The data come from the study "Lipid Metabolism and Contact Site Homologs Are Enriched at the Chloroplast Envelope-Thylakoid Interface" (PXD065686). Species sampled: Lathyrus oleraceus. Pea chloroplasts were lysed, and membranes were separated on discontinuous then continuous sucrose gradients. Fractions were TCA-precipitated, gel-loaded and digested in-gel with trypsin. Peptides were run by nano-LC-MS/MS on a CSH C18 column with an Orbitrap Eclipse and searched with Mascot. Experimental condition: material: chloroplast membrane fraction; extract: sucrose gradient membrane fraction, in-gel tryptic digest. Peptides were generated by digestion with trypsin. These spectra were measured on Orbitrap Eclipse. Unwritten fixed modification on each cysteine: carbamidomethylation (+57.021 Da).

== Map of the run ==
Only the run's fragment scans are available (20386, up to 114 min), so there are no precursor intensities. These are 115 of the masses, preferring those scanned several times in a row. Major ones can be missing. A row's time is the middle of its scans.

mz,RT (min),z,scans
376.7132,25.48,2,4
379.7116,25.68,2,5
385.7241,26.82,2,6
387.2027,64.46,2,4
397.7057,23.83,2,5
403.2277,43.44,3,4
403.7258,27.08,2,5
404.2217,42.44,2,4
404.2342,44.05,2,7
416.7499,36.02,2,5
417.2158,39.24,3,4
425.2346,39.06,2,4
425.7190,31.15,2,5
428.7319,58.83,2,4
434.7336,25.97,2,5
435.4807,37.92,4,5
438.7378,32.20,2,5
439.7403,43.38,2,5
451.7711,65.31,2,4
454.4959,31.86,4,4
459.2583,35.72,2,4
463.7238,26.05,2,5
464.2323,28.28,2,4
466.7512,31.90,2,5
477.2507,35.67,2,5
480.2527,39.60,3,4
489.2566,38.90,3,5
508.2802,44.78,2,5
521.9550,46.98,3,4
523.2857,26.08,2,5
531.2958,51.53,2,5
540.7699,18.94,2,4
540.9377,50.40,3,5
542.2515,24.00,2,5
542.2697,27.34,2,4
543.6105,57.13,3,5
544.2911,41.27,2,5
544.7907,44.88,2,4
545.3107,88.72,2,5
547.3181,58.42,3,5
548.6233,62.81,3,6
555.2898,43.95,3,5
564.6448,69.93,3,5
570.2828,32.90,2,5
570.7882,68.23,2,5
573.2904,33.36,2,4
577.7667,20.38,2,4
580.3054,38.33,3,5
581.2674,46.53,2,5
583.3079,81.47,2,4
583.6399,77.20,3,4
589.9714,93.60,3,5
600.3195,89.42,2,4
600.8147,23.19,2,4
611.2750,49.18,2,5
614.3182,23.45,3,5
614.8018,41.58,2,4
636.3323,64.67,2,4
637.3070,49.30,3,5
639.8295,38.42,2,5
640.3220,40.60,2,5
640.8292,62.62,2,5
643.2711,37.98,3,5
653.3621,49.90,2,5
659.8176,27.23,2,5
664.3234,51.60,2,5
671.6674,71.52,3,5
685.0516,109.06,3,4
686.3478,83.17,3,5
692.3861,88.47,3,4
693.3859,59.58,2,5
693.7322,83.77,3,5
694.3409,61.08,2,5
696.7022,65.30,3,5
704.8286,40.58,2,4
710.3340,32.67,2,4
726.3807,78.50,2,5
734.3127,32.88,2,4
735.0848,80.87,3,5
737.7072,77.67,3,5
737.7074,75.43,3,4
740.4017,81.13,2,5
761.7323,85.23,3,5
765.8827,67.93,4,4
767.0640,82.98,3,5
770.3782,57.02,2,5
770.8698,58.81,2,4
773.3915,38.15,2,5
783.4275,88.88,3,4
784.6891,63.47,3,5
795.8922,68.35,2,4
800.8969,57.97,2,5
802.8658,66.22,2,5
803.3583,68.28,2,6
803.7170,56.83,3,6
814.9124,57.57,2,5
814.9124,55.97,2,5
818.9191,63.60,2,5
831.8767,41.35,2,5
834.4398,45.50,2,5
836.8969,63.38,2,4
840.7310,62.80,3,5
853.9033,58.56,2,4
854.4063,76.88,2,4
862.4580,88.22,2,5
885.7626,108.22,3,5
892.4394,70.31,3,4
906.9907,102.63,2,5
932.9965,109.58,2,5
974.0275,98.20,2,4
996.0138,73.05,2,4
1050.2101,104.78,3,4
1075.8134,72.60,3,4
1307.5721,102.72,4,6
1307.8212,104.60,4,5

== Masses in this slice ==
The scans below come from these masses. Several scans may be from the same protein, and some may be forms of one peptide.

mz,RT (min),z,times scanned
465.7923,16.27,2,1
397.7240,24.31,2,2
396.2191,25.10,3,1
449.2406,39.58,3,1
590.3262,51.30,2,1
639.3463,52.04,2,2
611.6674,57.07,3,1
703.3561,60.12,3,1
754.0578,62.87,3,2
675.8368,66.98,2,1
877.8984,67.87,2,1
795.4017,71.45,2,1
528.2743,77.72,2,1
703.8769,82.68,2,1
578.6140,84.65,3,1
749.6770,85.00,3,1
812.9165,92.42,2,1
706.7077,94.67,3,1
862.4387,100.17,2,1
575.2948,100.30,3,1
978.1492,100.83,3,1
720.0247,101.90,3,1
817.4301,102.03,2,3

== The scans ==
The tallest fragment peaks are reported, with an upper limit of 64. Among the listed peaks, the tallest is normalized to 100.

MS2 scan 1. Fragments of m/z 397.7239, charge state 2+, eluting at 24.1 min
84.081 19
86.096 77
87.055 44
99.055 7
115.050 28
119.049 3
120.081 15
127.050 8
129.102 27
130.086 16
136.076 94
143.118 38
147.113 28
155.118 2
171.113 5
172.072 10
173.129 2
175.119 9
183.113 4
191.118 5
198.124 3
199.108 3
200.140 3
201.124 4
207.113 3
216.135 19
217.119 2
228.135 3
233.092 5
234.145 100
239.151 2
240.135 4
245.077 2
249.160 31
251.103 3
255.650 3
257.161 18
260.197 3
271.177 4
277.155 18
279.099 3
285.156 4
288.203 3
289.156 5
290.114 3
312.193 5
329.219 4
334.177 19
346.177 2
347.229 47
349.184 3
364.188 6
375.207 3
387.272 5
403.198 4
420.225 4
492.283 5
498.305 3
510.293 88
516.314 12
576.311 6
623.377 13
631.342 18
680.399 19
Peptide call: GGGLYLSK
Reliability: almost certain
Peak identities: 84.08 [immonium K-NH3] | 86.10 [immonium L/I] | 87.06 [a2] | 115.05 [b2] | 129.10 [y1-H2O] | 130.09 [y1-NH3] | 136.08 [immonium Y] | 143.12 [int(GL-CO)] | 147.11 [y1] | 171.11 [int(GL)] | 172.07 [b3] | 173.13 [int(LS-CO)] | 183.11 [int(LS-H2O)] | 201.12 [int(LS)] | 216.14 [y2-H2O] | 217.12 [y2-NH3] | 228.14 [int(GGL)] | 234.15 [y2] | 249.16 [int(LY-CO)] | 255.65 [y4²⁺] | 257.16 [a4] | 277.16 [int(LY)] | 285.16 [b4] | 312.19 [y5²⁺] | 329.22 [y3-H2O] | 334.18 [int(GLY)] | 346.18 [int(YLS-H2O)] | 347.23 [y3] | 364.19 [int(YLS)] | 492.28 [y4-H2O] | 510.29 [y4] | 623.38 [y5] | 680.40 [y6]

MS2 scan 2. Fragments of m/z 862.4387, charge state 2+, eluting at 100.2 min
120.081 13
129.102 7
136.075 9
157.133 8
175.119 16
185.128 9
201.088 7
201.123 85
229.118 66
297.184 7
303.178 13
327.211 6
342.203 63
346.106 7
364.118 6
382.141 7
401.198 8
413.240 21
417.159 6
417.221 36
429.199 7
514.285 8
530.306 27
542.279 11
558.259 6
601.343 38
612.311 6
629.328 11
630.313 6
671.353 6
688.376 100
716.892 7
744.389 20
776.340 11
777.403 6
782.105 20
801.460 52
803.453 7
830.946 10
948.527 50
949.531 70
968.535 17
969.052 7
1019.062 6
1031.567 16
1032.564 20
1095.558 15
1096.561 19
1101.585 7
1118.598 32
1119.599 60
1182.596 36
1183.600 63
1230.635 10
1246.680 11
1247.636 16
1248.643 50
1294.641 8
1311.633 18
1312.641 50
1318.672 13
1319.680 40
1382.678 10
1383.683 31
Peptide call: DLLAESM(ox)FLSALNQR
Reliability: almost certain
Peak identities: 120.08 [immonium F] | 157.13 [int(LA-CO)] | 175.12 [y1] | 185.13 [int(LA)] | 201.09 [int(AE)] | 201.12 [a2] | 229.12 [b2] | 303.18 [y2] | 342.20 [b3] | 346.11 [int(ESM(ox)-H2O)] | 364.12 [int(ESM(ox))] | 382.14 [int(SM(ox)F)] | 413.24 [b4] | 417.22 [y3] | 514.29 [a5] | 530.31 [y4] | 542.28 [b5] | 601.34 [y5] | 671.35 [y6-NH3] | 688.38 [y6] | 801.46 [y7] | 948.53 [y8] | 1031.57 [y9-CH4SO] | 1032.56 [y9-CH4SO+i] | 1095.56 [y9] | 1096.56 [y9+i] | 1118.60 [y10-CH4SO] | 1182.60 [y10] | 1247.64 [y11-CH4SO] | 1311.63 [y11] | 1318.67 [y12-CH4SO] | 1382.68 [y12]

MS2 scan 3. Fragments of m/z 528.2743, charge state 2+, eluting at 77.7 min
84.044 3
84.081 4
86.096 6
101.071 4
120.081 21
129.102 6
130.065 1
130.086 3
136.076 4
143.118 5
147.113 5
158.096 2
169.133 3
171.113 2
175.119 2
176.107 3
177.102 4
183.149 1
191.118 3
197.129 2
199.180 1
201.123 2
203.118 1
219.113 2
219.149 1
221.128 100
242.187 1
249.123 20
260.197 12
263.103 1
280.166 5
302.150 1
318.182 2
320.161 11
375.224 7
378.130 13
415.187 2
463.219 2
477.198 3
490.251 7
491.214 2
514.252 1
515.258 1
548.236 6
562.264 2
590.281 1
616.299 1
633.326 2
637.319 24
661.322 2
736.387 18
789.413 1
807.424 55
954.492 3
Peptide call: TFAVFDDLK
Reliability: almost certain
Peak identities: 84.08 [immonium K-NH3] | 86.10 [immonium L/I] | 120.08 [immonium F] | 129.10 [y1-H2O] | 130.09 [y1-NH3] | 143.12 [int(AV-CO)] | 147.11 [y1] | 171.11 [int(AV)] | 191.12 [int(FA-CO)] | 219.11 [int(FA)] | 221.13 [a2] | 242.19 [y2-H2O] | 249.12 [b2] | 260.20 [y2] | 263.10 [int(FD)] | 302.15 [b3-H2O] | 318.18 [int(FAV)] | 320.16 [b3] | 375.22 [y3] | 378.13 [int(FDD)] | 477.20 [int(VFDD)] | 490.25 [y4] | 491.21 [int(FDDL)] | 637.32 [y5] | 736.39 [y6] | 789.41 [y7-H2O] | 807.42 [y7] | 954.49 [y8]

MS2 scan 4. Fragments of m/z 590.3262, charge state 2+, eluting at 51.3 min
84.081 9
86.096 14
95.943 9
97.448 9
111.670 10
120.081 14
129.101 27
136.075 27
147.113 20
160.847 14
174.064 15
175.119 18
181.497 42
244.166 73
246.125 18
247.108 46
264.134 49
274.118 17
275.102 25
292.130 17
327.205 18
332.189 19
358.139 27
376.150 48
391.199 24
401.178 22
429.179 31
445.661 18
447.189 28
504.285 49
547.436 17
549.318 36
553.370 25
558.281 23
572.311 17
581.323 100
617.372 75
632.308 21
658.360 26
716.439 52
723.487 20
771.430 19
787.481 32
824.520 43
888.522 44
Peptide call: QYTAVILM(ox)PK
Reliability: almost certain
Peak identities: 84.08 [immonium K-NH3] | 86.10 [immonium L/I] | 129.10 [y1-H2O] | 136.08 [immonium Y] | 147.11 [y1] | 244.17 [y2] | 264.13 [a2] | 274.12 [b2-H2O] | 275.10 [b2-NH3] | 292.13 [b2] | 327.21 [y3-CH4SO] | 376.15 [b3-NH3] | 391.20 [y3] | 447.19 [b4-NH3] | 504.29 [y4] | 553.37 [y5-CH4SO] | 581.32 [precursor-H2O²⁺] | 617.37 [y5] | 658.36 [b6-H2O] | 716.44 [y6] | 787.48 [y7] | 824.52 [y8-CH4SO] | 888.52 [y8]

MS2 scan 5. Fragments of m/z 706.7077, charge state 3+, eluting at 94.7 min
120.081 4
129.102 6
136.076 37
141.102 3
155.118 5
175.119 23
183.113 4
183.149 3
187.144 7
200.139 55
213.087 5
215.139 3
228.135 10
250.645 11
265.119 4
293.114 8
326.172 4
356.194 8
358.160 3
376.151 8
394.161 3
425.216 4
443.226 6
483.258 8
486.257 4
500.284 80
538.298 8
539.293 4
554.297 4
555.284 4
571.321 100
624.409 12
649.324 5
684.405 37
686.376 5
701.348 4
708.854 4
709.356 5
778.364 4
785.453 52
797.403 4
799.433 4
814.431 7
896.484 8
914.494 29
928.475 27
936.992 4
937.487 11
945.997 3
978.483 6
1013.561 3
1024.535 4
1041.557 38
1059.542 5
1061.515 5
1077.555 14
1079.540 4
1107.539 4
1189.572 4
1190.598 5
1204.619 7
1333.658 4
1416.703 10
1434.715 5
Peptide call: NIQSLKDELYETIAPLDR
Reliability: almost certain
Peak identities: 136.08 [immonium Y] | 175.12 [y1] | 187.14 [int(TI-CO)] | 200.14 [a2] | 215.14 [int(TI)] | 228.14 [b2] | 250.65 [y4²⁺] | 265.12 [int(YE-CO)] | 293.11 [int(YE)] | 326.17 [int(PLD)] | 356.19 [b3] | 358.16 [int(DEL)] | 376.15 [int(YET-H2O)] | 394.16 [int(YET)] | 425.22 [b4-H2O] | 443.23 [b4] | 483.26 [y4-NH3] | 486.26 [int(LKDE)] | 500.28 [y4] | 538.30 [b5-H2O] | 554.30 [y5-NH3] | 571.32 [y5] | 684.41 [b6] | 708.85 [b12-H2O²⁺] | 709.36 [b12-H2O²⁺+i] | 785.45 [y7] | 799.43 [b7] | 896.48 [y8-H2O] | 914.49 [y8] | 928.48 [b8] | 936.99 [y16-H2O²⁺] | 937.49 [y16-NH3²⁺] | 946.00 [y16²⁺] | 1013.56 [a9] | 1024.54 [b9-NH3] | 1041.56 [b9] | 1059.54 [y9-H2O] | 1077.56 [y9] | 1204.62 [b10] | 1333.66 [b11] | 1416.70 [b12-H2O] | 1434.72 [b12]

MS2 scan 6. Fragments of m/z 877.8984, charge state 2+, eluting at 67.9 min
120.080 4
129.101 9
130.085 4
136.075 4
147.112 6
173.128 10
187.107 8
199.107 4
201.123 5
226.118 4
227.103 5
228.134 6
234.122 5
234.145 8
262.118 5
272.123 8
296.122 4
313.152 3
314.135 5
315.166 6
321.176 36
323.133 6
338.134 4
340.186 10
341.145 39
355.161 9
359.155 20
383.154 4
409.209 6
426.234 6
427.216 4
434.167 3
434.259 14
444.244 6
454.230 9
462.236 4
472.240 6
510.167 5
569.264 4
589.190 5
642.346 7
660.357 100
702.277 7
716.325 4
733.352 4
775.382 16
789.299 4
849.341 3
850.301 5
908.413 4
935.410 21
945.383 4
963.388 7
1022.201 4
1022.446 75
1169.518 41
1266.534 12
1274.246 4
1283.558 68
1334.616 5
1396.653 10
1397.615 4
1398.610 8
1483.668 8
Peptide call: GDVSINFSCDPEISSK
Reliability: almost certain
Peak identities: 120.08 [immonium F] | 129.10 [y1-H2O] | 130.09 [y1-NH3] | 147.11 [y1] | 173.13 [int(SI-CO)] | 187.11 [int(VS)] | 199.11 [int(PE-CO)] | 201.12 [int(SI)] | 227.10 [int(PE)] | 228.13 [int(IN)] | 234.12 [int(NF-CO)] | 234.15 [y2] | 262.12 [int(NF)] | 272.12 [b3] | 315.17 [int(SIN)] | 321.18 [y3] | 340.19 [int(PEI)] | 341.15 [b4-H2O] | 359.16 [b4] | 427.22 [int(PEIS)] | 434.26 [y4] | 444.24 [a5] | 454.23 [b5-H2O] | 462.24 [int(SINF)] | 472.24 [b5] | 510.17 [int(FSCD)] | 642.35 [y6-H2O] | 660.36 [y6] | 716.33 [b7-NH3] | 733.35 [b7] | 775.38 [y7] | 935.41 [y8] | 963.39 [b9-NH3] | 1022.45 [y9] | 1169.52 [y10] | 1266.53 [y11-NH3] | 1283.56 [y11] | 1396.65 [y12] | 1483.67 [y13]

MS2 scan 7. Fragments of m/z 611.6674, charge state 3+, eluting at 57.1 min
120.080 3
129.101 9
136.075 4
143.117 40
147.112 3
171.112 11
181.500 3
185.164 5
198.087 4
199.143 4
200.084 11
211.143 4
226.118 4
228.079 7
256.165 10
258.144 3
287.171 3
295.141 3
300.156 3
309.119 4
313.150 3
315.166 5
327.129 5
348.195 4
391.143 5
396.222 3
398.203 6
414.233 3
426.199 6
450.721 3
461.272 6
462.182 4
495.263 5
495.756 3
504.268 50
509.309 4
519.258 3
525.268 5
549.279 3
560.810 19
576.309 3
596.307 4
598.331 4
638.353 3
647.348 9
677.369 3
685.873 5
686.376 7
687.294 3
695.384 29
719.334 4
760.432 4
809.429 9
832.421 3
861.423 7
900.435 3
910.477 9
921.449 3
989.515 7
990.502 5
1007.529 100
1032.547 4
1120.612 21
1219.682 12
Peptide call: GLEGTGVVLPTNPHSNLK
Reliability: almost certain
Peak identities: 129.10 [y1-H2O] | 143.12 [a2] | 147.11 [y1] | 171.11 [b2] | 199.14 [int(VV)] | 211.14 [int(LP)] | 256.17 [int(GVV)] | 258.14 [int(TGV)] | 295.14 [int(PTN-H2O)] | 300.16 [b3] | 313.15 [int(PTN)] | 315.17 [int(SNL)] | 348.20 [y6²⁺] | 461.27 [y4] | 495.26 [y9-H2O²⁺] | 495.76 [y9-NH3²⁺] | 504.27 [y9²⁺] | 549.28 [int(PHSNL)] | 560.81 [y10²⁺] | 596.31 [b7-H2O] | 598.33 [y5] | 677.37 [y6-H2O] | 695.38 [y6] | 809.43 [y7] | 910.48 [y8] | 989.52 [y9-H2O] | 990.50 [y9-NH3] | 1007.53 [y9] | 1120.61 [y10] | 1219.68 [y11]

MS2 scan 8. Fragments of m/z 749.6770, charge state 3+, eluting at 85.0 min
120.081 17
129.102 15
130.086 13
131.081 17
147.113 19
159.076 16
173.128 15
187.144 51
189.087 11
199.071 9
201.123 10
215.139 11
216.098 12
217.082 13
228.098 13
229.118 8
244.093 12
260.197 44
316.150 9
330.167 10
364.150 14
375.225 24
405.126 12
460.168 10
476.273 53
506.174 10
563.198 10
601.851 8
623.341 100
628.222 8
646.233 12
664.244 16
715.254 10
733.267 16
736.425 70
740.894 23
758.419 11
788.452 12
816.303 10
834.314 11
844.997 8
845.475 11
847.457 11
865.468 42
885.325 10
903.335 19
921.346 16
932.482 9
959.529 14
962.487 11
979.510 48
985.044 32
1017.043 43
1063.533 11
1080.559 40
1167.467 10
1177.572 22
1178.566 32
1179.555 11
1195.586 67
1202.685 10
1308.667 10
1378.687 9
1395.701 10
Peptide call: ASSSDDTSTSLDTNELFTDLK
Reliability: almost certain
Peak identities: 120.08 [immonium F] | 129.10 [y1-H2O] | 130.09 [y1-NH3] | 131.08 [a2] | 147.11 [y1] | 159.08 [b2] | 173.13 [int(SL-CO)] | 189.09 [int(TS)] | 199.07 [int(DT-H2O)] | 201.12 [int(SL)] | 216.10 [int(TN)] | 217.08 [int(DT)] | 228.10 [b3-H2O] | 229.12 [int(LD)] | 244.09 [int(NE)] | 260.20 [y2] | 316.15 [int(SLD)] | 330.17 [int(LDT)] | 364.15 [int(FTD)] | 375.23 [y3] | 405.13 [int(SSDD)] | 460.17 [int(DTNE)] | 476.27 [y4] | 563.20 [b6] | 623.34 [y5] | 646.23 [b7-H2O] | 664.24 [b7] | 733.27 [b8-H2O] | 736.43 [y6] | 834.31 [b9-H2O] | 847.46 [y7-H2O] | 865.47 [y7] | 921.35 [b10-H2O] | 962.49 [y8-NH3] | 979.51 [y8] | 1063.53 [y9-NH3] | 1080.56 [y9] | 1167.47 [b12] | 1177.57 [y10-H2O] | 1178.57 [y10-NH3] | 1195.59 [y10] | 1308.67 [y11] | 1378.69 [y12-NH3] | 1395.70 [y12]

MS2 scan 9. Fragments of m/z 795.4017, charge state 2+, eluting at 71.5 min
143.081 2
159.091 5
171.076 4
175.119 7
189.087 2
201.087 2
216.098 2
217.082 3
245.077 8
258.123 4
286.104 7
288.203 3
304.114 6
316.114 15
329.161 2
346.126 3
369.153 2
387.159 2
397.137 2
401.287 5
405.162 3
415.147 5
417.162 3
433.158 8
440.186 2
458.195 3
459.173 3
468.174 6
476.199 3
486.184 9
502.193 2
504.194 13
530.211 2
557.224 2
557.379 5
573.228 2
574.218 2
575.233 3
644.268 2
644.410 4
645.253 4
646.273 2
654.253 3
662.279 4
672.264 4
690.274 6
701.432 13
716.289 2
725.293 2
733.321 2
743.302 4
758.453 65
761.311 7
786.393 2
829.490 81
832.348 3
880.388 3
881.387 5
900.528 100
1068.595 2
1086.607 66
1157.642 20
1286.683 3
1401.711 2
Peptide call: STDEAWAAGGSGVLLR
Reliability: almost certain
Peak identities: 143.08 [int(AA)] | 159.09 [immonium W] | 171.08 [b2-H2O] | 175.12 [y1] | 189.09 [b2] | 201.09 [int(EA)] | 217.08 [int(TD)] | 245.08 [int(DE)] | 258.12 [int(AW)] | 286.10 [b3-H2O] | 288.20 [y2] | 304.11 [b3] | 316.11 [int(DEA)] | 329.16 [int(AWA)] | 346.13 [int(TDE)] | 401.29 [y3] | 405.16 [a4] | 415.15 [b4-H2O] | 417.16 [int(TDEA)] | 433.16 [b4] | 476.20 [a5] | 486.18 [b5-H2O] | 502.19 [int(DEAW)] | 504.19 [b5] | 557.38 [y5] | 644.41 [y6] | 662.28 [a6] | 672.26 [b6-H2O] | 690.27 [b6] | 701.43 [y7] | 733.32 [a7] | 743.30 [b7-H2O] | 758.45 [y8] | 761.31 [b7] | 786.39 [precursor-H2O²⁺] | 829.49 [y9] | 832.35 [b8] | 900.53 [y10] | 1068.60 [y11-H2O] | 1086.61 [y11] | 1157.64 [y12] | 1286.68 [y13] | 1401.71 [y14]

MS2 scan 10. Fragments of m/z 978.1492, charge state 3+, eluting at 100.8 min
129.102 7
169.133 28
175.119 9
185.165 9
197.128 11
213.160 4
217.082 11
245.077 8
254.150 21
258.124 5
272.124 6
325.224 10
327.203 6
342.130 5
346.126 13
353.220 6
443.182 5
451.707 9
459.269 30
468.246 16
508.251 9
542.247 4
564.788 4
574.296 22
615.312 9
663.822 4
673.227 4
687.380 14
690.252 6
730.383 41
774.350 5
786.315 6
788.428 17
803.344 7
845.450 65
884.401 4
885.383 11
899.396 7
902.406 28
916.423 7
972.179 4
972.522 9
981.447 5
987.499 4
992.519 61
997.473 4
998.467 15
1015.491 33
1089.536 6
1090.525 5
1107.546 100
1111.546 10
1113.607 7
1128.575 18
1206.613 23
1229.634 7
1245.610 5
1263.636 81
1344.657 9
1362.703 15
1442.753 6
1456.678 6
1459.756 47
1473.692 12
Peptide call: LVNADM(ox)NQLLTDEPVGVDFGTLDNGLR
Reliability: almost certain
Peak identities: 169.13 [int(PV-CO)] | 175.12 [y1] | 185.17 [a2] | 197.13 [int(PV)] | 213.16 [b2] | 217.08 [int(TD)] | 245.08 [int(DE)] | 254.15 [int(PVG)] | 272.12 [int(GVD)] | 327.20 [b3] | 342.13 [int(DEP)] | 346.13 [int(TDE)] | 353.22 [int(PVGV)] | 443.18 [int(TDEP)] | 459.27 [y4] | 468.25 [int(PVGVD)] | 574.30 [y5] | 615.31 [int(PVGVDF)] | 687.38 [y6] | 730.38 [y14²⁺] | 774.35 [b7] | 788.43 [y7] | 845.45 [y8] | 884.40 [b8-H2O] | 885.38 [b8-NH3] | 902.41 [b8] | 987.50 [a9] | 992.52 [y9] | 997.47 [b9-H2O] | 998.47 [b9-NH3] | 1015.49 [b9] | 1089.54 [y10-H2O] | 1090.53 [y10-NH3] | 1107.55 [y10] | 1111.55 [b10-NH3] | 1128.58 [b10] | 1206.61 [y11] | 1263.64 [y12] | 1344.66 [b12] | 1362.70 [y13] | 1456.68 [b13-NH3] | 1459.76 [y14] | 1473.69 [b13]

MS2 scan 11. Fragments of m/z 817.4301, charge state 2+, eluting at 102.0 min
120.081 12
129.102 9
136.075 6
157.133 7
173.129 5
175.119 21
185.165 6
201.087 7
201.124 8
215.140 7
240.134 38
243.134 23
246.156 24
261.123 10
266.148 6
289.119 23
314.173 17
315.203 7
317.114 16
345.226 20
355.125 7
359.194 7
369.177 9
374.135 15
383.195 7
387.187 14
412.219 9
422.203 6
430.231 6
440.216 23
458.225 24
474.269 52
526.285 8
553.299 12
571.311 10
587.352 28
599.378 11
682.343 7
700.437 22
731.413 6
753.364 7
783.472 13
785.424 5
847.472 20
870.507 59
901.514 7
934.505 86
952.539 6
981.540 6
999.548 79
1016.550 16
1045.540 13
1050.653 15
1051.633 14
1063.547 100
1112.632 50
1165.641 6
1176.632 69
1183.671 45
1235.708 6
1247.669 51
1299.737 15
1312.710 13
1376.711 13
Peptide call: GSLEALESM(ox)LIEVAR
Reliability: almost certain
Peak identities: 173.13 [int(SL-CO)] | 175.12 [y1] | 201.09 [int(EA)] | 201.12 [int(SL)] | 215.14 [int(LE-CO)] | 240.13 [b3-H2O] | 243.13 [int(LE)] | 246.16 [y2] | 314.17 [int(LEA)] | 345.23 [y3] | 359.19 [a4] | 369.18 [b4-H2O] | 387.19 [b4] | 430.23 [a5] | 440.22 [b5-H2O] | 458.23 [b5] | 474.27 [y4] | 553.30 [b6-H2O] | 571.31 [b6] | 587.35 [y5] | 682.34 [b7-H2O] | 700.44 [y6] | 783.47 [y7-CH4SO] | 785.42 [precursor-CH4SO²⁺] | 847.47 [y7] | 870.51 [y8-CH4SO] | 934.51 [y8] | 999.55 [y9-CH4SO] | 1045.54 [y9-H2O] | 1063.55 [y9] | 1112.63 [y10-CH4SO] | 1176.63 [y10] | 1183.67 [y11-CH4SO] | 1247.67 [y11] | 1312.71 [y12-CH4SO] | 1376.71 [y12]

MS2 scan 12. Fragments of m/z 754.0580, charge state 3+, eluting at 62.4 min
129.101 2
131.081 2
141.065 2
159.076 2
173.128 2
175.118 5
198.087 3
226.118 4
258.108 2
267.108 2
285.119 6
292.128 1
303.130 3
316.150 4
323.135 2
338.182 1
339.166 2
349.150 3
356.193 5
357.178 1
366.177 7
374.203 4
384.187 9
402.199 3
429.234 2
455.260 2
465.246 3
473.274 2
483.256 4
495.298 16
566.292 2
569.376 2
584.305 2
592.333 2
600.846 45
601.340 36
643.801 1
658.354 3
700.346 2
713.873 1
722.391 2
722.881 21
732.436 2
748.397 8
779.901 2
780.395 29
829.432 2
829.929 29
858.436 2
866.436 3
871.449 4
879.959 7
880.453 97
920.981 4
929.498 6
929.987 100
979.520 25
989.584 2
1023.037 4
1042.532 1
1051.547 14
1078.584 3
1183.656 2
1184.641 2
Peptide call: GTGSVVTVDQDPN(deam)TRYPVVVR
Reliability: highly likely
Close rivals: GTGSVVTVDQ(deam)DPNTRYPVVVR [less likely]
Too few site-determining ions to place the modification firmly.
Peak identities (first sequence): 131.08 [a2] | 141.07 [b2-H2O] | 159.08 [b2] | 175.12 [y1] | 198.09 [b3-H2O] | 285.12 [b4-H2O] | 303.13 [b4] | 316.15 [int(TVD)] | 374.20 [a5] | 384.19 [b5-H2O] | 402.20 [b5] | 483.26 [b6-H2O] | 495.30 [y8²⁺] | 569.38 [y5] | 584.31 [b7-H2O] | 592.33 [y10-H2O²⁺] | 601.34 [y10²⁺] | 713.87 [y12-H2O²⁺] | 722.88 [y12²⁺] | 732.44 [y6] | 780.40 [y13²⁺] | 829.93 [y14²⁺] | 871.45 [y15-H2O²⁺] | 880.45 [y15²⁺] | 920.98 [y16-H2O²⁺] | 929.99 [y16²⁺] | 979.52 [y17²⁺] | 989.58 [y8] | 1023.04 [y18²⁺] | 1042.53 [y19-H2O²⁺] | 1051.55 [y19²⁺] | 1183.66 [y10-H2O] | 1184.64 [y10-NH3]

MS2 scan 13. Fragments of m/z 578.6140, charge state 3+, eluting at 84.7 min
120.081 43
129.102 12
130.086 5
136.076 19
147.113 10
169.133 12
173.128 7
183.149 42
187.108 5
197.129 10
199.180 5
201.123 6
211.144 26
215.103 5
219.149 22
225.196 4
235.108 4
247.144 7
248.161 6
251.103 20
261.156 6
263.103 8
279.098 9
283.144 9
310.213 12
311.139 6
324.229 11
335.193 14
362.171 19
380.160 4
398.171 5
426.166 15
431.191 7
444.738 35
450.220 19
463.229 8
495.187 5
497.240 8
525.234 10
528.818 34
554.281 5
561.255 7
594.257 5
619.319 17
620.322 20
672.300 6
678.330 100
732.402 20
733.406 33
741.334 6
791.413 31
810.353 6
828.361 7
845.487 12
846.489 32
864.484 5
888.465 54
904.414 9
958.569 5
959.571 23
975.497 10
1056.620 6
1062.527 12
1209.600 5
Peptide call: VFDYFSSPIVEDSTK
Reliability: almost certain
Peak identities: 120.08 [immonium F] | 129.10 [y1-H2O] | 130.09 [y1-NH3] | 136.08 [immonium Y] | 147.11 [y1] | 183.15 [int(PI-CO)] | 211.14 [int(PI)] | 219.15 [a2] | 235.11 [int(FS)] | 247.14 [b2] | 248.16 [y2] | 251.10 [int(DY-CO)] | 263.10 [int(FD)] | 279.10 [int(DY)] | 283.14 [int(YF-CO)] | 310.21 [int(PIV)] | 311.14 [int(YF)] | 335.19 [y3] | 362.17 [b3] | 380.16 [int(YFS-H2O)] | 398.17 [int(YFS)] | 426.17 [int(FDY)] | 444.74 [y8²⁺] | 450.22 [y4] | 497.24 [a4] | 525.23 [b4] | 554.28 [int(PIVED)] | 561.26 [y5-H2O] | 672.30 [b5] | 678.33 [y6] | 791.41 [y7] | 828.36 [b7-H2O] | 888.47 [y8] | 975.50 [y9] | 1062.53 [y10] | 1209.60 [y11]

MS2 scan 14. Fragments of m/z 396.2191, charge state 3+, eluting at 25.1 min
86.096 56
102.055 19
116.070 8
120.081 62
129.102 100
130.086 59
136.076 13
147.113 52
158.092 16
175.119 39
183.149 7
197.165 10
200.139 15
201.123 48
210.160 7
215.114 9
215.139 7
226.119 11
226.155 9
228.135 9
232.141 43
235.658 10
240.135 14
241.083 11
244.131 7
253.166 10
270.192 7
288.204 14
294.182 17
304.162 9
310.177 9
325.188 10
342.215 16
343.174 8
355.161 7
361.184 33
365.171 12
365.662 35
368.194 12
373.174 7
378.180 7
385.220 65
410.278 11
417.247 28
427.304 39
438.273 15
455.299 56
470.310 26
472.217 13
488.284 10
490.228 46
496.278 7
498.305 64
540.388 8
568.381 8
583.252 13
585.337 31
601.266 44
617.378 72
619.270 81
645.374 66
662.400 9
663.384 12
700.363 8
Peptide call: KVNILEEEGR
Reliability: almost certain
Peak identities: 86.10 [immonium L/I] | 102.06 [immonium E] | 158.09 [y1-NH3] | 175.12 [y1] | 210.16 [b2-H2O] | 215.11 [y2-NH3] | 232.14 [y2] | 325.19 [b3-NH3] | 342.22 [b3] | 343.17 [y3-H2O] | 361.18 [y3] | 427.30 [a4] | 438.27 [b4-NH3] | 455.30 [b4] | 472.22 [y4-H2O] | 490.23 [y4] | 540.39 [a5] | 568.38 [b5] | 601.27 [y5-H2O] | 619.27 [y5]

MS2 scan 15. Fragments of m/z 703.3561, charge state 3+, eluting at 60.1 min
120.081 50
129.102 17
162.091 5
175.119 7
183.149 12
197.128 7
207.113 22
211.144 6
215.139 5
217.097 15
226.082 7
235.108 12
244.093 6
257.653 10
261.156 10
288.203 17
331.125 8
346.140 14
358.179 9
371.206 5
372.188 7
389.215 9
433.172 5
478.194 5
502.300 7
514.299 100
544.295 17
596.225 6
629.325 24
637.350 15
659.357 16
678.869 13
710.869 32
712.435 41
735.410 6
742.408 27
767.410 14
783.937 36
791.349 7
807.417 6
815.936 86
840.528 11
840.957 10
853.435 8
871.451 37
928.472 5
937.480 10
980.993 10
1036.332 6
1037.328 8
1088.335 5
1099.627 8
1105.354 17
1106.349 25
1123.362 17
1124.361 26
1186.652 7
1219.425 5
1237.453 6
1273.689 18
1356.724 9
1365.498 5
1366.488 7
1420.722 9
Peptide call: FSENPIM(ox)SSCVKPLIQNK
Reliability: almost certain
Peak identities: 120.08 [immonium F] | 129.10 [y1-H2O] | 183.15 [int(PI-CO)] | 207.11 [a2] | 211.14 [int(PI)] | 217.10 [b2-H2O] | 226.08 [int(EN-H2O)] | 235.11 [b2] | 244.09 [int(EN)] | 261.16 [y2] | 331.13 [int(SEN)] | 346.14 [b3-H2O] | 358.18 [int(PIM(ox))] | 371.21 [y3-H2O] | 372.19 [y3-NH3] | 389.22 [y3] | 478.19 [b4] | 502.30 [y4] | 637.35 [y11²⁺] | 678.87 [y12-CH4SO²⁺] | 710.87 [y12²⁺] | 712.44 [y6] | 735.41 [y13-CH4SO²⁺] | 767.41 [y13²⁺] | 783.94 [y14-CH4SO²⁺] | 807.42 [y14-NH3²⁺] | 815.94 [y14²⁺] | 840.53 [y7] | 928.47 [y16-H2O²⁺] | 937.48 [y16²⁺] | 980.99 [y17²⁺] | 1099.63 [y9] | 1186.65 [y10] | 1273.69 [y11] | 1356.72 [y12-CH4SO] | 1420.72 [y12]

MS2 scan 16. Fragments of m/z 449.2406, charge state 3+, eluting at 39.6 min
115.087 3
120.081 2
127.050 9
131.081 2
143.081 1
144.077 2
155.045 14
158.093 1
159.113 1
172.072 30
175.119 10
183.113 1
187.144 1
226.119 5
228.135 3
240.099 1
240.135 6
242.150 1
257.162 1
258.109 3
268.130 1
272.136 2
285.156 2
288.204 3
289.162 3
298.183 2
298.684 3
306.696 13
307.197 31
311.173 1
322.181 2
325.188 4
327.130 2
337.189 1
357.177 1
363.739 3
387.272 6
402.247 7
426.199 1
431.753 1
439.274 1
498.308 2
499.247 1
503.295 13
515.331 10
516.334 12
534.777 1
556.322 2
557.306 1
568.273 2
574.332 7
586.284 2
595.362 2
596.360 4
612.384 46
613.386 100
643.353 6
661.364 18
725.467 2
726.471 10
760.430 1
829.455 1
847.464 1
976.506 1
Peptide call: AAVQESVSATLNR
Reliability: almost certain
Peak identities: 115.09 [a2] | 143.08 [b2] | 158.09 [y1-NH3] | 175.12 [y1] | 242.15 [b3] | 272.14 [y2-NH3] | 289.16 [y2] | 322.18 [y6-H2O²⁺] | 357.18 [int(VQE)] | 402.25 [y3] | 499.25 [b5] | 503.30 [y4] | 556.32 [y5-H2O] | 557.31 [y5-NH3] | 568.27 [b6-H2O] | 574.33 [y5] | 586.28 [b6] | 643.35 [y6-H2O] | 661.36 [y6] | 760.43 [y7] | 829.46 [y8-H2O] | 847.46 [y8] | 976.51 [y9]
Apparently also in the isolation window: GNLPQVIR, 2+, precursor 448.77. Ions: 172.07 [b2] | 285.16 [b3] | 288.20 [y2] | 387.27 [y3] | 515.33 [y4] | 612.38 [y5] | 725.47 [y6]

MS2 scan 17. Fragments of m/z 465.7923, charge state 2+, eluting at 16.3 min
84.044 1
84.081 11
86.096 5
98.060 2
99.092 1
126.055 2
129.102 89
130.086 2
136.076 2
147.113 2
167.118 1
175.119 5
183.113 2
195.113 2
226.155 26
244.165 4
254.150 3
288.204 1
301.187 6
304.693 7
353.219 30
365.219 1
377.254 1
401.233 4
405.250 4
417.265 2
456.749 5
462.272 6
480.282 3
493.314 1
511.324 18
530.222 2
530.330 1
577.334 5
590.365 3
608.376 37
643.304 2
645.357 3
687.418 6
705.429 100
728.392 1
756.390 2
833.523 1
Peptide call: PKPPPIGPK
Reliability: almost certain
Peak identities: 84.08 [immonium K-NH3] | 86.10 [immonium L/I] | 129.10 [y1-H2O] | 130.09 [y1-NH3] | 147.11 [y1] | 167.12 [int(PP-CO)] | 195.11 [int(PP)] | 226.16 [b2] | 244.17 [y2] | 301.19 [y3] | 304.69 [y6²⁺] | 353.22 [y7²⁺] | 365.22 [int(PPIG)] | 405.25 [int(PPPI)] | 417.27 [y8²⁺] | 462.27 [int(PPPIG)] | 511.32 [y5] | 608.38 [y6] | 687.42 [b7] | 705.43 [y7] | 833.52 [y8]

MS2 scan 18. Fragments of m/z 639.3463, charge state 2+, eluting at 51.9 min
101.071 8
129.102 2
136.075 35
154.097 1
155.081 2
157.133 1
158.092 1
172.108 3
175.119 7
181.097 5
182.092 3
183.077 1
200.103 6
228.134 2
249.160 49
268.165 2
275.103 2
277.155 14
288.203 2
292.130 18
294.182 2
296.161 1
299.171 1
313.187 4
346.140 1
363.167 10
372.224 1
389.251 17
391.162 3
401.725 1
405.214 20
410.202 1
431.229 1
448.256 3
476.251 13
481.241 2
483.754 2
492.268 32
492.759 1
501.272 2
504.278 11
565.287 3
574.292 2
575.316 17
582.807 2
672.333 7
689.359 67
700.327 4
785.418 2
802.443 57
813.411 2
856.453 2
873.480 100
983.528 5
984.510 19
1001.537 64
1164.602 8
Peptide call: IYQAINADTLR
Reliability: almost certain
Peak identities: 101.07 [immonium Q] | 136.08 [immonium Y] | 158.09 [y1-NH3] | 172.11 [int(QA-CO)] | 175.12 [y1] | 200.10 [int(QA)] | 228.13 [int(IN)] | 249.16 [a2] | 277.16 [b2] | 288.20 [y2] | 292.13 [int(YQ)] | 299.17 [int(AIN)] | 313.19 [int(QAI)] | 363.17 [int(YQA)] | 372.22 [y3-NH3] | 389.25 [y3] | 401.73 [y7²⁺] | 405.21 [b3] | 448.26 [a4] | 476.25 [b4] | 492.27 [y9-H2O²⁺] | 492.76 [y9-NH3²⁺] | 501.27 [y9²⁺] | 504.28 [y4] | 574.29 [y10-NH3²⁺] | 575.32 [y5] | 582.81 [y10²⁺] | 672.33 [y6-NH3] | 689.36 [y6] | 785.42 [y7-NH3] | 802.44 [y7] | 856.45 [y8-NH3] | 873.48 [y8] | 983.53 [y9-H2O] | 984.51 [y9-NH3] | 1001.54 [y9] | 1164.60 [y10]

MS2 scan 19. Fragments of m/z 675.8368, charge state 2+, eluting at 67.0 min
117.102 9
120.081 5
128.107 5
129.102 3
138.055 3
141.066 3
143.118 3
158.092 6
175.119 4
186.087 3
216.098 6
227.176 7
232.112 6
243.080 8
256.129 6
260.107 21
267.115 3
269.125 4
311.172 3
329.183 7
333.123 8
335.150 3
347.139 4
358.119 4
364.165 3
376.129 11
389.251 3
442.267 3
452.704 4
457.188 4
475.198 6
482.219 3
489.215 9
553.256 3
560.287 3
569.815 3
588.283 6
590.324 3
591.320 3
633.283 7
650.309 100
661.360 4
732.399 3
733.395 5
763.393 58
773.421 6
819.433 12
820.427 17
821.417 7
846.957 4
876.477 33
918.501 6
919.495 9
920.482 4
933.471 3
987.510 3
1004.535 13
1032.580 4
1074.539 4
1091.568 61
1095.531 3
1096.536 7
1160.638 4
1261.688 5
Peptide call: VCSQILPAFCR
Reliability: almost certain
Peak identities: 120.08 [immonium F] | 158.09 [y1-NH3] | 175.12 [y1] | 216.10 [int(SQ)] | 227.18 [int(IL)] | 232.11 [a2] | 260.11 [b2] | 311.17 [int(SQI-H2O)] | 329.18 [int(SQI)] | 335.15 [y2] | 347.14 [b3] | 358.12 [int(CSQ-H2O)] | 376.13 [int(CSQ)] | 442.27 [int(SQIL)] | 457.19 [b4-H2O] | 475.20 [b4] | 482.22 [y3] | 489.22 [int(CSQI)] | 553.26 [y4] | 560.29 [a5] | 588.28 [b5] | 633.28 [y5-NH3] | 650.31 [y5] | 763.39 [y6] | 876.48 [y7] | 987.51 [y8-NH3] | 1004.54 [y8] | 1074.54 [y9-NH3] | 1091.57 [y9]
Apparently also in the isolation window: NAM(ox)FGGAVTGALVSAASNNKK, 3+, precursor 675.35. Ions: 186.09 [b2] | 333.12 [b3] | 389.25 [y3] | 590.32 [y5] | 661.36 [y6] | 732.40 [y7] | 819.43 [y8] | 918.50 [y9]

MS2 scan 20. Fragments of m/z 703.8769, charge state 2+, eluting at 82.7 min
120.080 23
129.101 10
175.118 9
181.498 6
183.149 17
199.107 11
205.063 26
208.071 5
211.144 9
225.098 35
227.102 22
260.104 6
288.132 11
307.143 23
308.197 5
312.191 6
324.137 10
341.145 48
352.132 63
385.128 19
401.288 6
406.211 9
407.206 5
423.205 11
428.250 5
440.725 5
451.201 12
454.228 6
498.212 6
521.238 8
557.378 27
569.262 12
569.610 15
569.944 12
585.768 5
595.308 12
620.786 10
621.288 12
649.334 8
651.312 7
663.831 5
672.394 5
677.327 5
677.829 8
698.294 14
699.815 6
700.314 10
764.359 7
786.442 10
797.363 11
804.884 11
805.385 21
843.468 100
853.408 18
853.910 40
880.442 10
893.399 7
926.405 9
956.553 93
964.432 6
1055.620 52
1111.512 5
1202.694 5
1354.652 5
Peptide call: M(ox)GFVLGNDGVLLR
Reliability: almost certain
Peak identities: 120.08 [immonium F] | 175.12 [y1] | 205.06 [b2] | 288.13 [b3-CH4SO] | 324.14 [a3] | 352.13 [b3] | 401.29 [y3] | 423.21 [a4] | 451.20 [b4] | 557.38 [y5] | 672.39 [y6] | 786.44 [y7] | 843.47 [y8] | 956.55 [y9] | 1055.62 [y10] | 1202.69 [y11]
Apparently also in the isolation window: SHCIAEVEKDAIPENLPPLTADFAEDKDVCK, 5+, precursor 703.14. Ions: 225.10 [b2] | 307.14 [y2] | 385.13 [b3] | 406.21 [y3] | 498.21 [b4] | 521.24 [y4] | 649.33 [y5] | 698.29 [b6] | 764.36 [y6] | 797.36 [b7] | 893.40 [y7] | 926.41 [b8] | 1111.51 [y9]

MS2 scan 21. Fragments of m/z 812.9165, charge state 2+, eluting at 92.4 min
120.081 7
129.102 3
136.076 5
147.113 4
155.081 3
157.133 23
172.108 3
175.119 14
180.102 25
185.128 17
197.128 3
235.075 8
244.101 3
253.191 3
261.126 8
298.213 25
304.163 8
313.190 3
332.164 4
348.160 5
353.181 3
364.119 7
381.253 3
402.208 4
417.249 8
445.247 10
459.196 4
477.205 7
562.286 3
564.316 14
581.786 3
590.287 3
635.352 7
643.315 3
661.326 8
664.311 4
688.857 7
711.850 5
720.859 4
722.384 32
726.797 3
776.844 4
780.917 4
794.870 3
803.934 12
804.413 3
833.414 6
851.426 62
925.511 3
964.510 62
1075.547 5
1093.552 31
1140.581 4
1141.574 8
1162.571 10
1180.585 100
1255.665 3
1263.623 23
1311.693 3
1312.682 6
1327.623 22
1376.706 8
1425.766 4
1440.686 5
Peptide call: ALLM(ox)SEIESAFLER
Reliability: almost certain
Peak identities: 120.08 [immonium F] | 157.13 [a2] | 175.12 [y1] | 185.13 [b2] | 235.08 [int(M(ox)S)] | 261.13 [int(LM(ox))] | 298.21 [b3] | 304.16 [y2] | 348.16 [int(LM(ox)S)] | 364.12 [int(M(ox)SE)] | 381.25 [b4-CH4SO] | 417.25 [y3] | 445.25 [b4] | 477.21 [int(LM(ox)SE)] | 564.32 [y4] | 581.79 [y10-H2O²⁺] | 635.35 [y5] | 643.32 [b6-H2O] | 661.33 [b6] | 664.31 [y11²⁺] | 688.86 [y12-CH4SO²⁺] | 711.85 [y12-H2O²⁺] | 720.86 [y12²⁺] | 722.38 [y6] | 780.92 [precursor-CH4SO²⁺] | 833.41 [y7-H2O] | 851.43 [y7] | 964.51 [y8] | 1075.55 [y9-H2O] | 1093.55 [y9] | 1162.57 [y10-H2O] | 1180.59 [y10] | 1263.62 [y11-CH4SO] | 1327.62 [y11] | 1376.71 [y12-CH4SO]

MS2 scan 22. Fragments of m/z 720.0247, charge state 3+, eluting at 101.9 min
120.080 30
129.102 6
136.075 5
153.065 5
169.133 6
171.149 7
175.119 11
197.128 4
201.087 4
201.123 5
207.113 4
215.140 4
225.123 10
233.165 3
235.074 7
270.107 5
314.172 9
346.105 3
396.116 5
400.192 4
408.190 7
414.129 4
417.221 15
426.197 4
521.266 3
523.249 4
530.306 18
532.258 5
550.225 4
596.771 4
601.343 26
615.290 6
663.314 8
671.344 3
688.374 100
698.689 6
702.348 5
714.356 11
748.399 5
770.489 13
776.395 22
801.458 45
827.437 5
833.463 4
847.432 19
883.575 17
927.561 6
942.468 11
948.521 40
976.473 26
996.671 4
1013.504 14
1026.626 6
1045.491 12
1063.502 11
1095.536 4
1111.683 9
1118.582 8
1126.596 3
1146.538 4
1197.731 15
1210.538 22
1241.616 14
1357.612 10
Compared with scan 2, this peptide measures about 434.19 Da heavier. Shared peaks include that scan's y1, y3, y4, y5, y6, y7 and y8. Shifted by that mass: scan 2's b2 to 663.31 (b5 here), b3 to 776.40 (b6 here), b4 to 847.43 (b7 here), b5 to 976.47 (b8 here).
Peptide call: DYRDLLAESM(ox)FLSALNQR
Reliability: almost certain
Peak identities: 120.08 [immonium F] | 136.08 [immonium Y] | 175.12 [y1] | 201.09 [int(AE)] | 201.12 [int(LS)] | 235.07 [int(SM(ox))] | 314.17 [int(LAE)] | 400.19 [y3-NH3] | 417.22 [y3] | 523.25 [b9-H2O²⁺] | 530.31 [y4] | 532.26 [b9²⁺] | 550.23 [b4] | 596.77 [b10-H2O²⁺] | 601.34 [y5] | 663.31 [b5] | 671.34 [y6-NH3] | 688.37 [y6] | 698.69 [precursor-CH4SO³⁺] | 714.36 [precursor-NH3³⁺] | 748.40 [a6] | 776.40 [b6] | 801.46 [y7] | 847.43 [b7] | 948.52 [y8] | 976.47 [b8] | 1013.50 [y17-NH3²⁺] | 1045.49 [b9-H2O] | 1063.50 [b9] | 1146.54 [b10-CH4SO] | 1210.54 [b10] | 1357.61 [b11]

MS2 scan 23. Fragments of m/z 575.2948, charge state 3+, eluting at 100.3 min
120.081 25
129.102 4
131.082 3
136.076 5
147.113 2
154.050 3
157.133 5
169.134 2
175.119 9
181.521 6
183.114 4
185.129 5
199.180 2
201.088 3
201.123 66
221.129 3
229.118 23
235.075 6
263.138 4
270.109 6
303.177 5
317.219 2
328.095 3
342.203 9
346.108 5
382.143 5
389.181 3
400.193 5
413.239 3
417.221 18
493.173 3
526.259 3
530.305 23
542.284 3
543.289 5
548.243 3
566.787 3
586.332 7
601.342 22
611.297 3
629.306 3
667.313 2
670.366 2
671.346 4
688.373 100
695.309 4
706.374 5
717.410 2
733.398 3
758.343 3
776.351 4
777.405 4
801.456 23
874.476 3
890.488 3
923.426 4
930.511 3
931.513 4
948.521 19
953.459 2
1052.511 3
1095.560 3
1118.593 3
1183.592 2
Same neutral mass as scan 2, at another charge and at about the same time. Recurring here: scan 2's y2, y3, y4, y5, y6, y7, y8 and y9.
Peptide call: DLLAESM(ox)FLSALNQR
Reliability: almost certain
Peak identities: 120.08 [immonium F] | 157.13 [int(LA-CO)] | 175.12 [y1] | 185.13 [int(LA)] | 201.09 [int(AE)] | 201.12 [a2] | 229.12 [b2] | 235.08 [int(SM(ox))] | 303.18 [y2] | 342.20 [b3] | 382.14 [int(SM(ox)F)] | 400.19 [y3-NH3] | 413.24 [b4] | 417.22 [y3] | 530.31 [y4] | 542.28 [b5] | 601.34 [y5] | 611.30 [b6-H2O] | 670.37 [y6-H2O] | 671.35 [y6-NH3] | 688.37 [y6] | 758.34 [b7-H2O] | 776.35 [b7] | 801.46 [y7] | 923.43 [b8] | 930.51 [y8-H2O] | 948.52 [y8] | 1095.56 [y9] | 1118.59 [y10-CH4SO]

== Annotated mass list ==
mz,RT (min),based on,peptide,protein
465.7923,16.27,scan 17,PKPPPIGPK,Uncharacterized protein (A0A9D4W584)
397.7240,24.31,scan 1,GGGLYLSK,Photosynthesis system II assembly factor Ycf48/Hcf136-like domain-containing protein (A0A9D4ZY36)
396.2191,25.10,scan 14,KVNILEEEGR,Zinc protease PQQL-like (A0A9D4VG01)
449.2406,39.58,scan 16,AAVQESVSATLNR,Photosynthesis system II assembly factor Ycf48/Hcf136-like domain-containing protein (A0A9D4ZY36)
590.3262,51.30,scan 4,QYTAVILM(ox)PK,Zinc protease PQQL-like (A0A9D4VG01)
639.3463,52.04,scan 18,IYQAINADTLR,Plastid-lipid-associated protein 4 (A0A9D5BRU3)
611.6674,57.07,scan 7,GLEGTGVVLPTNPHSNLK,Thioredoxin domain-containing protein (A0A9D4XQW7)
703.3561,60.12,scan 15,FSENPIM(ox)SSCVKPLIQNK,AB hydrolase-1 domain-containing protein (A0A9D4VQZ8)
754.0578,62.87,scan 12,GTGSVVTVDQDPN(deam)TRYPVVVR (site uncertain),Uncharacterized protein (A0A9D4W584)
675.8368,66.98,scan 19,VCSQILPAFCR,Thioredoxin domain-containing protein (A0A9D4XQW7)
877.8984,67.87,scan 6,GDVSINFSCDPEISSK,Zinc protease PQQL-like (A0A9D4VG01)
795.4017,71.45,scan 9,STDEAWAAGGSGVLLR,Photosynthesis system II assembly factor Ycf48/Hcf136-like domain-containing protein (A0A9D4ZY36)
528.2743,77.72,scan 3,TFAVFDDLK,Zinc protease PQQL-like (A0A9D4VG01)
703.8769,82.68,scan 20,M(ox)GFVLGNDGVLLR,Photosynthesis system II assembly factor Ycf48/Hcf136-like domain-containing protein (A0A9D4ZY36)
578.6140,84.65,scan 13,VFDYFSSPIVEDSTK,ATPD
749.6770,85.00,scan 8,ASSSDDTSTSLDTNELFTDLK,Cyanobacterial aminoacyl-tRNA synthetase CAAD domain-containing protein (A0A9D4XMP0)
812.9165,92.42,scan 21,ALLM(ox)SEIESAFLER,Zinc protease PQQL-like (A0A9D4VG01)
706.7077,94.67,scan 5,NIQSLKDELYETIAPLDR,Plastid-lipid-associated protein 4 (A0A9D5BRU3)
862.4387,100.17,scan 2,DLLAESM(ox)FLSALNQR,Zinc protease PQQL-like (A0A9D4VG01)
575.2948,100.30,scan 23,DLLAESM(ox)FLSALNQR,Zinc protease PQQL-like (A0A9D4VG01)
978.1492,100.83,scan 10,LVNADM(ox)NQLLTDEPVGVDFGTLDNGLR,Zinc protease PQQL-like (A0A9D4VG01)
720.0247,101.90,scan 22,DYRDLLAESM(ox)FLSALNQR,Zinc protease PQQL-like (A0A9D4VG01)
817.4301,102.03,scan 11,GSLEALESM(ox)LIEVAR,Zinc protease PQQL-like (A0A9D4VG01)

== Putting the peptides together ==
- Scans 1, 9, 16 and 20: 4 peptides of Photosynthesis system II assembly factor Ycf48/Hcf136-like domain-containing protein (KIW84_074030, A0A9D4ZY36). These scans cover residues 212-224, 299-306, 333-348 and 379-391 of its 394 residues.
- Scans 2, 3, 4, 6, 10, 11, 14, 21, 22 and 23: 9 peptides of Zinc protease PQQL-like (KIW84_070554, A0A9D4VG01). These scans cover residues 22-48, 304-321, 360-374, 390-403, 469-477, 482-491, 839-854 and 952-961 of its 1019 residues.
- Scans 5 and 18: 2 peptides of Plastid-lipid-associated protein 4 (KIW84_015813, A0A9D5BRU3). These scans cover residues 92-109 and 172-182 of its 265 residues.
- Scans 7 and 19: 2 peptides of Thioredoxin domain-containing protein (KIW84_031585, A0A9D4XQW7). These scans cover residues 25-42 and 75-85 of its 144 residues.
- Scans 12 and 17: 2 peptides of Uncharacterized protein (KIW84_061780, A0A9D4W584). These scans cover residues 76-84 and 101-121 of its 144 residues.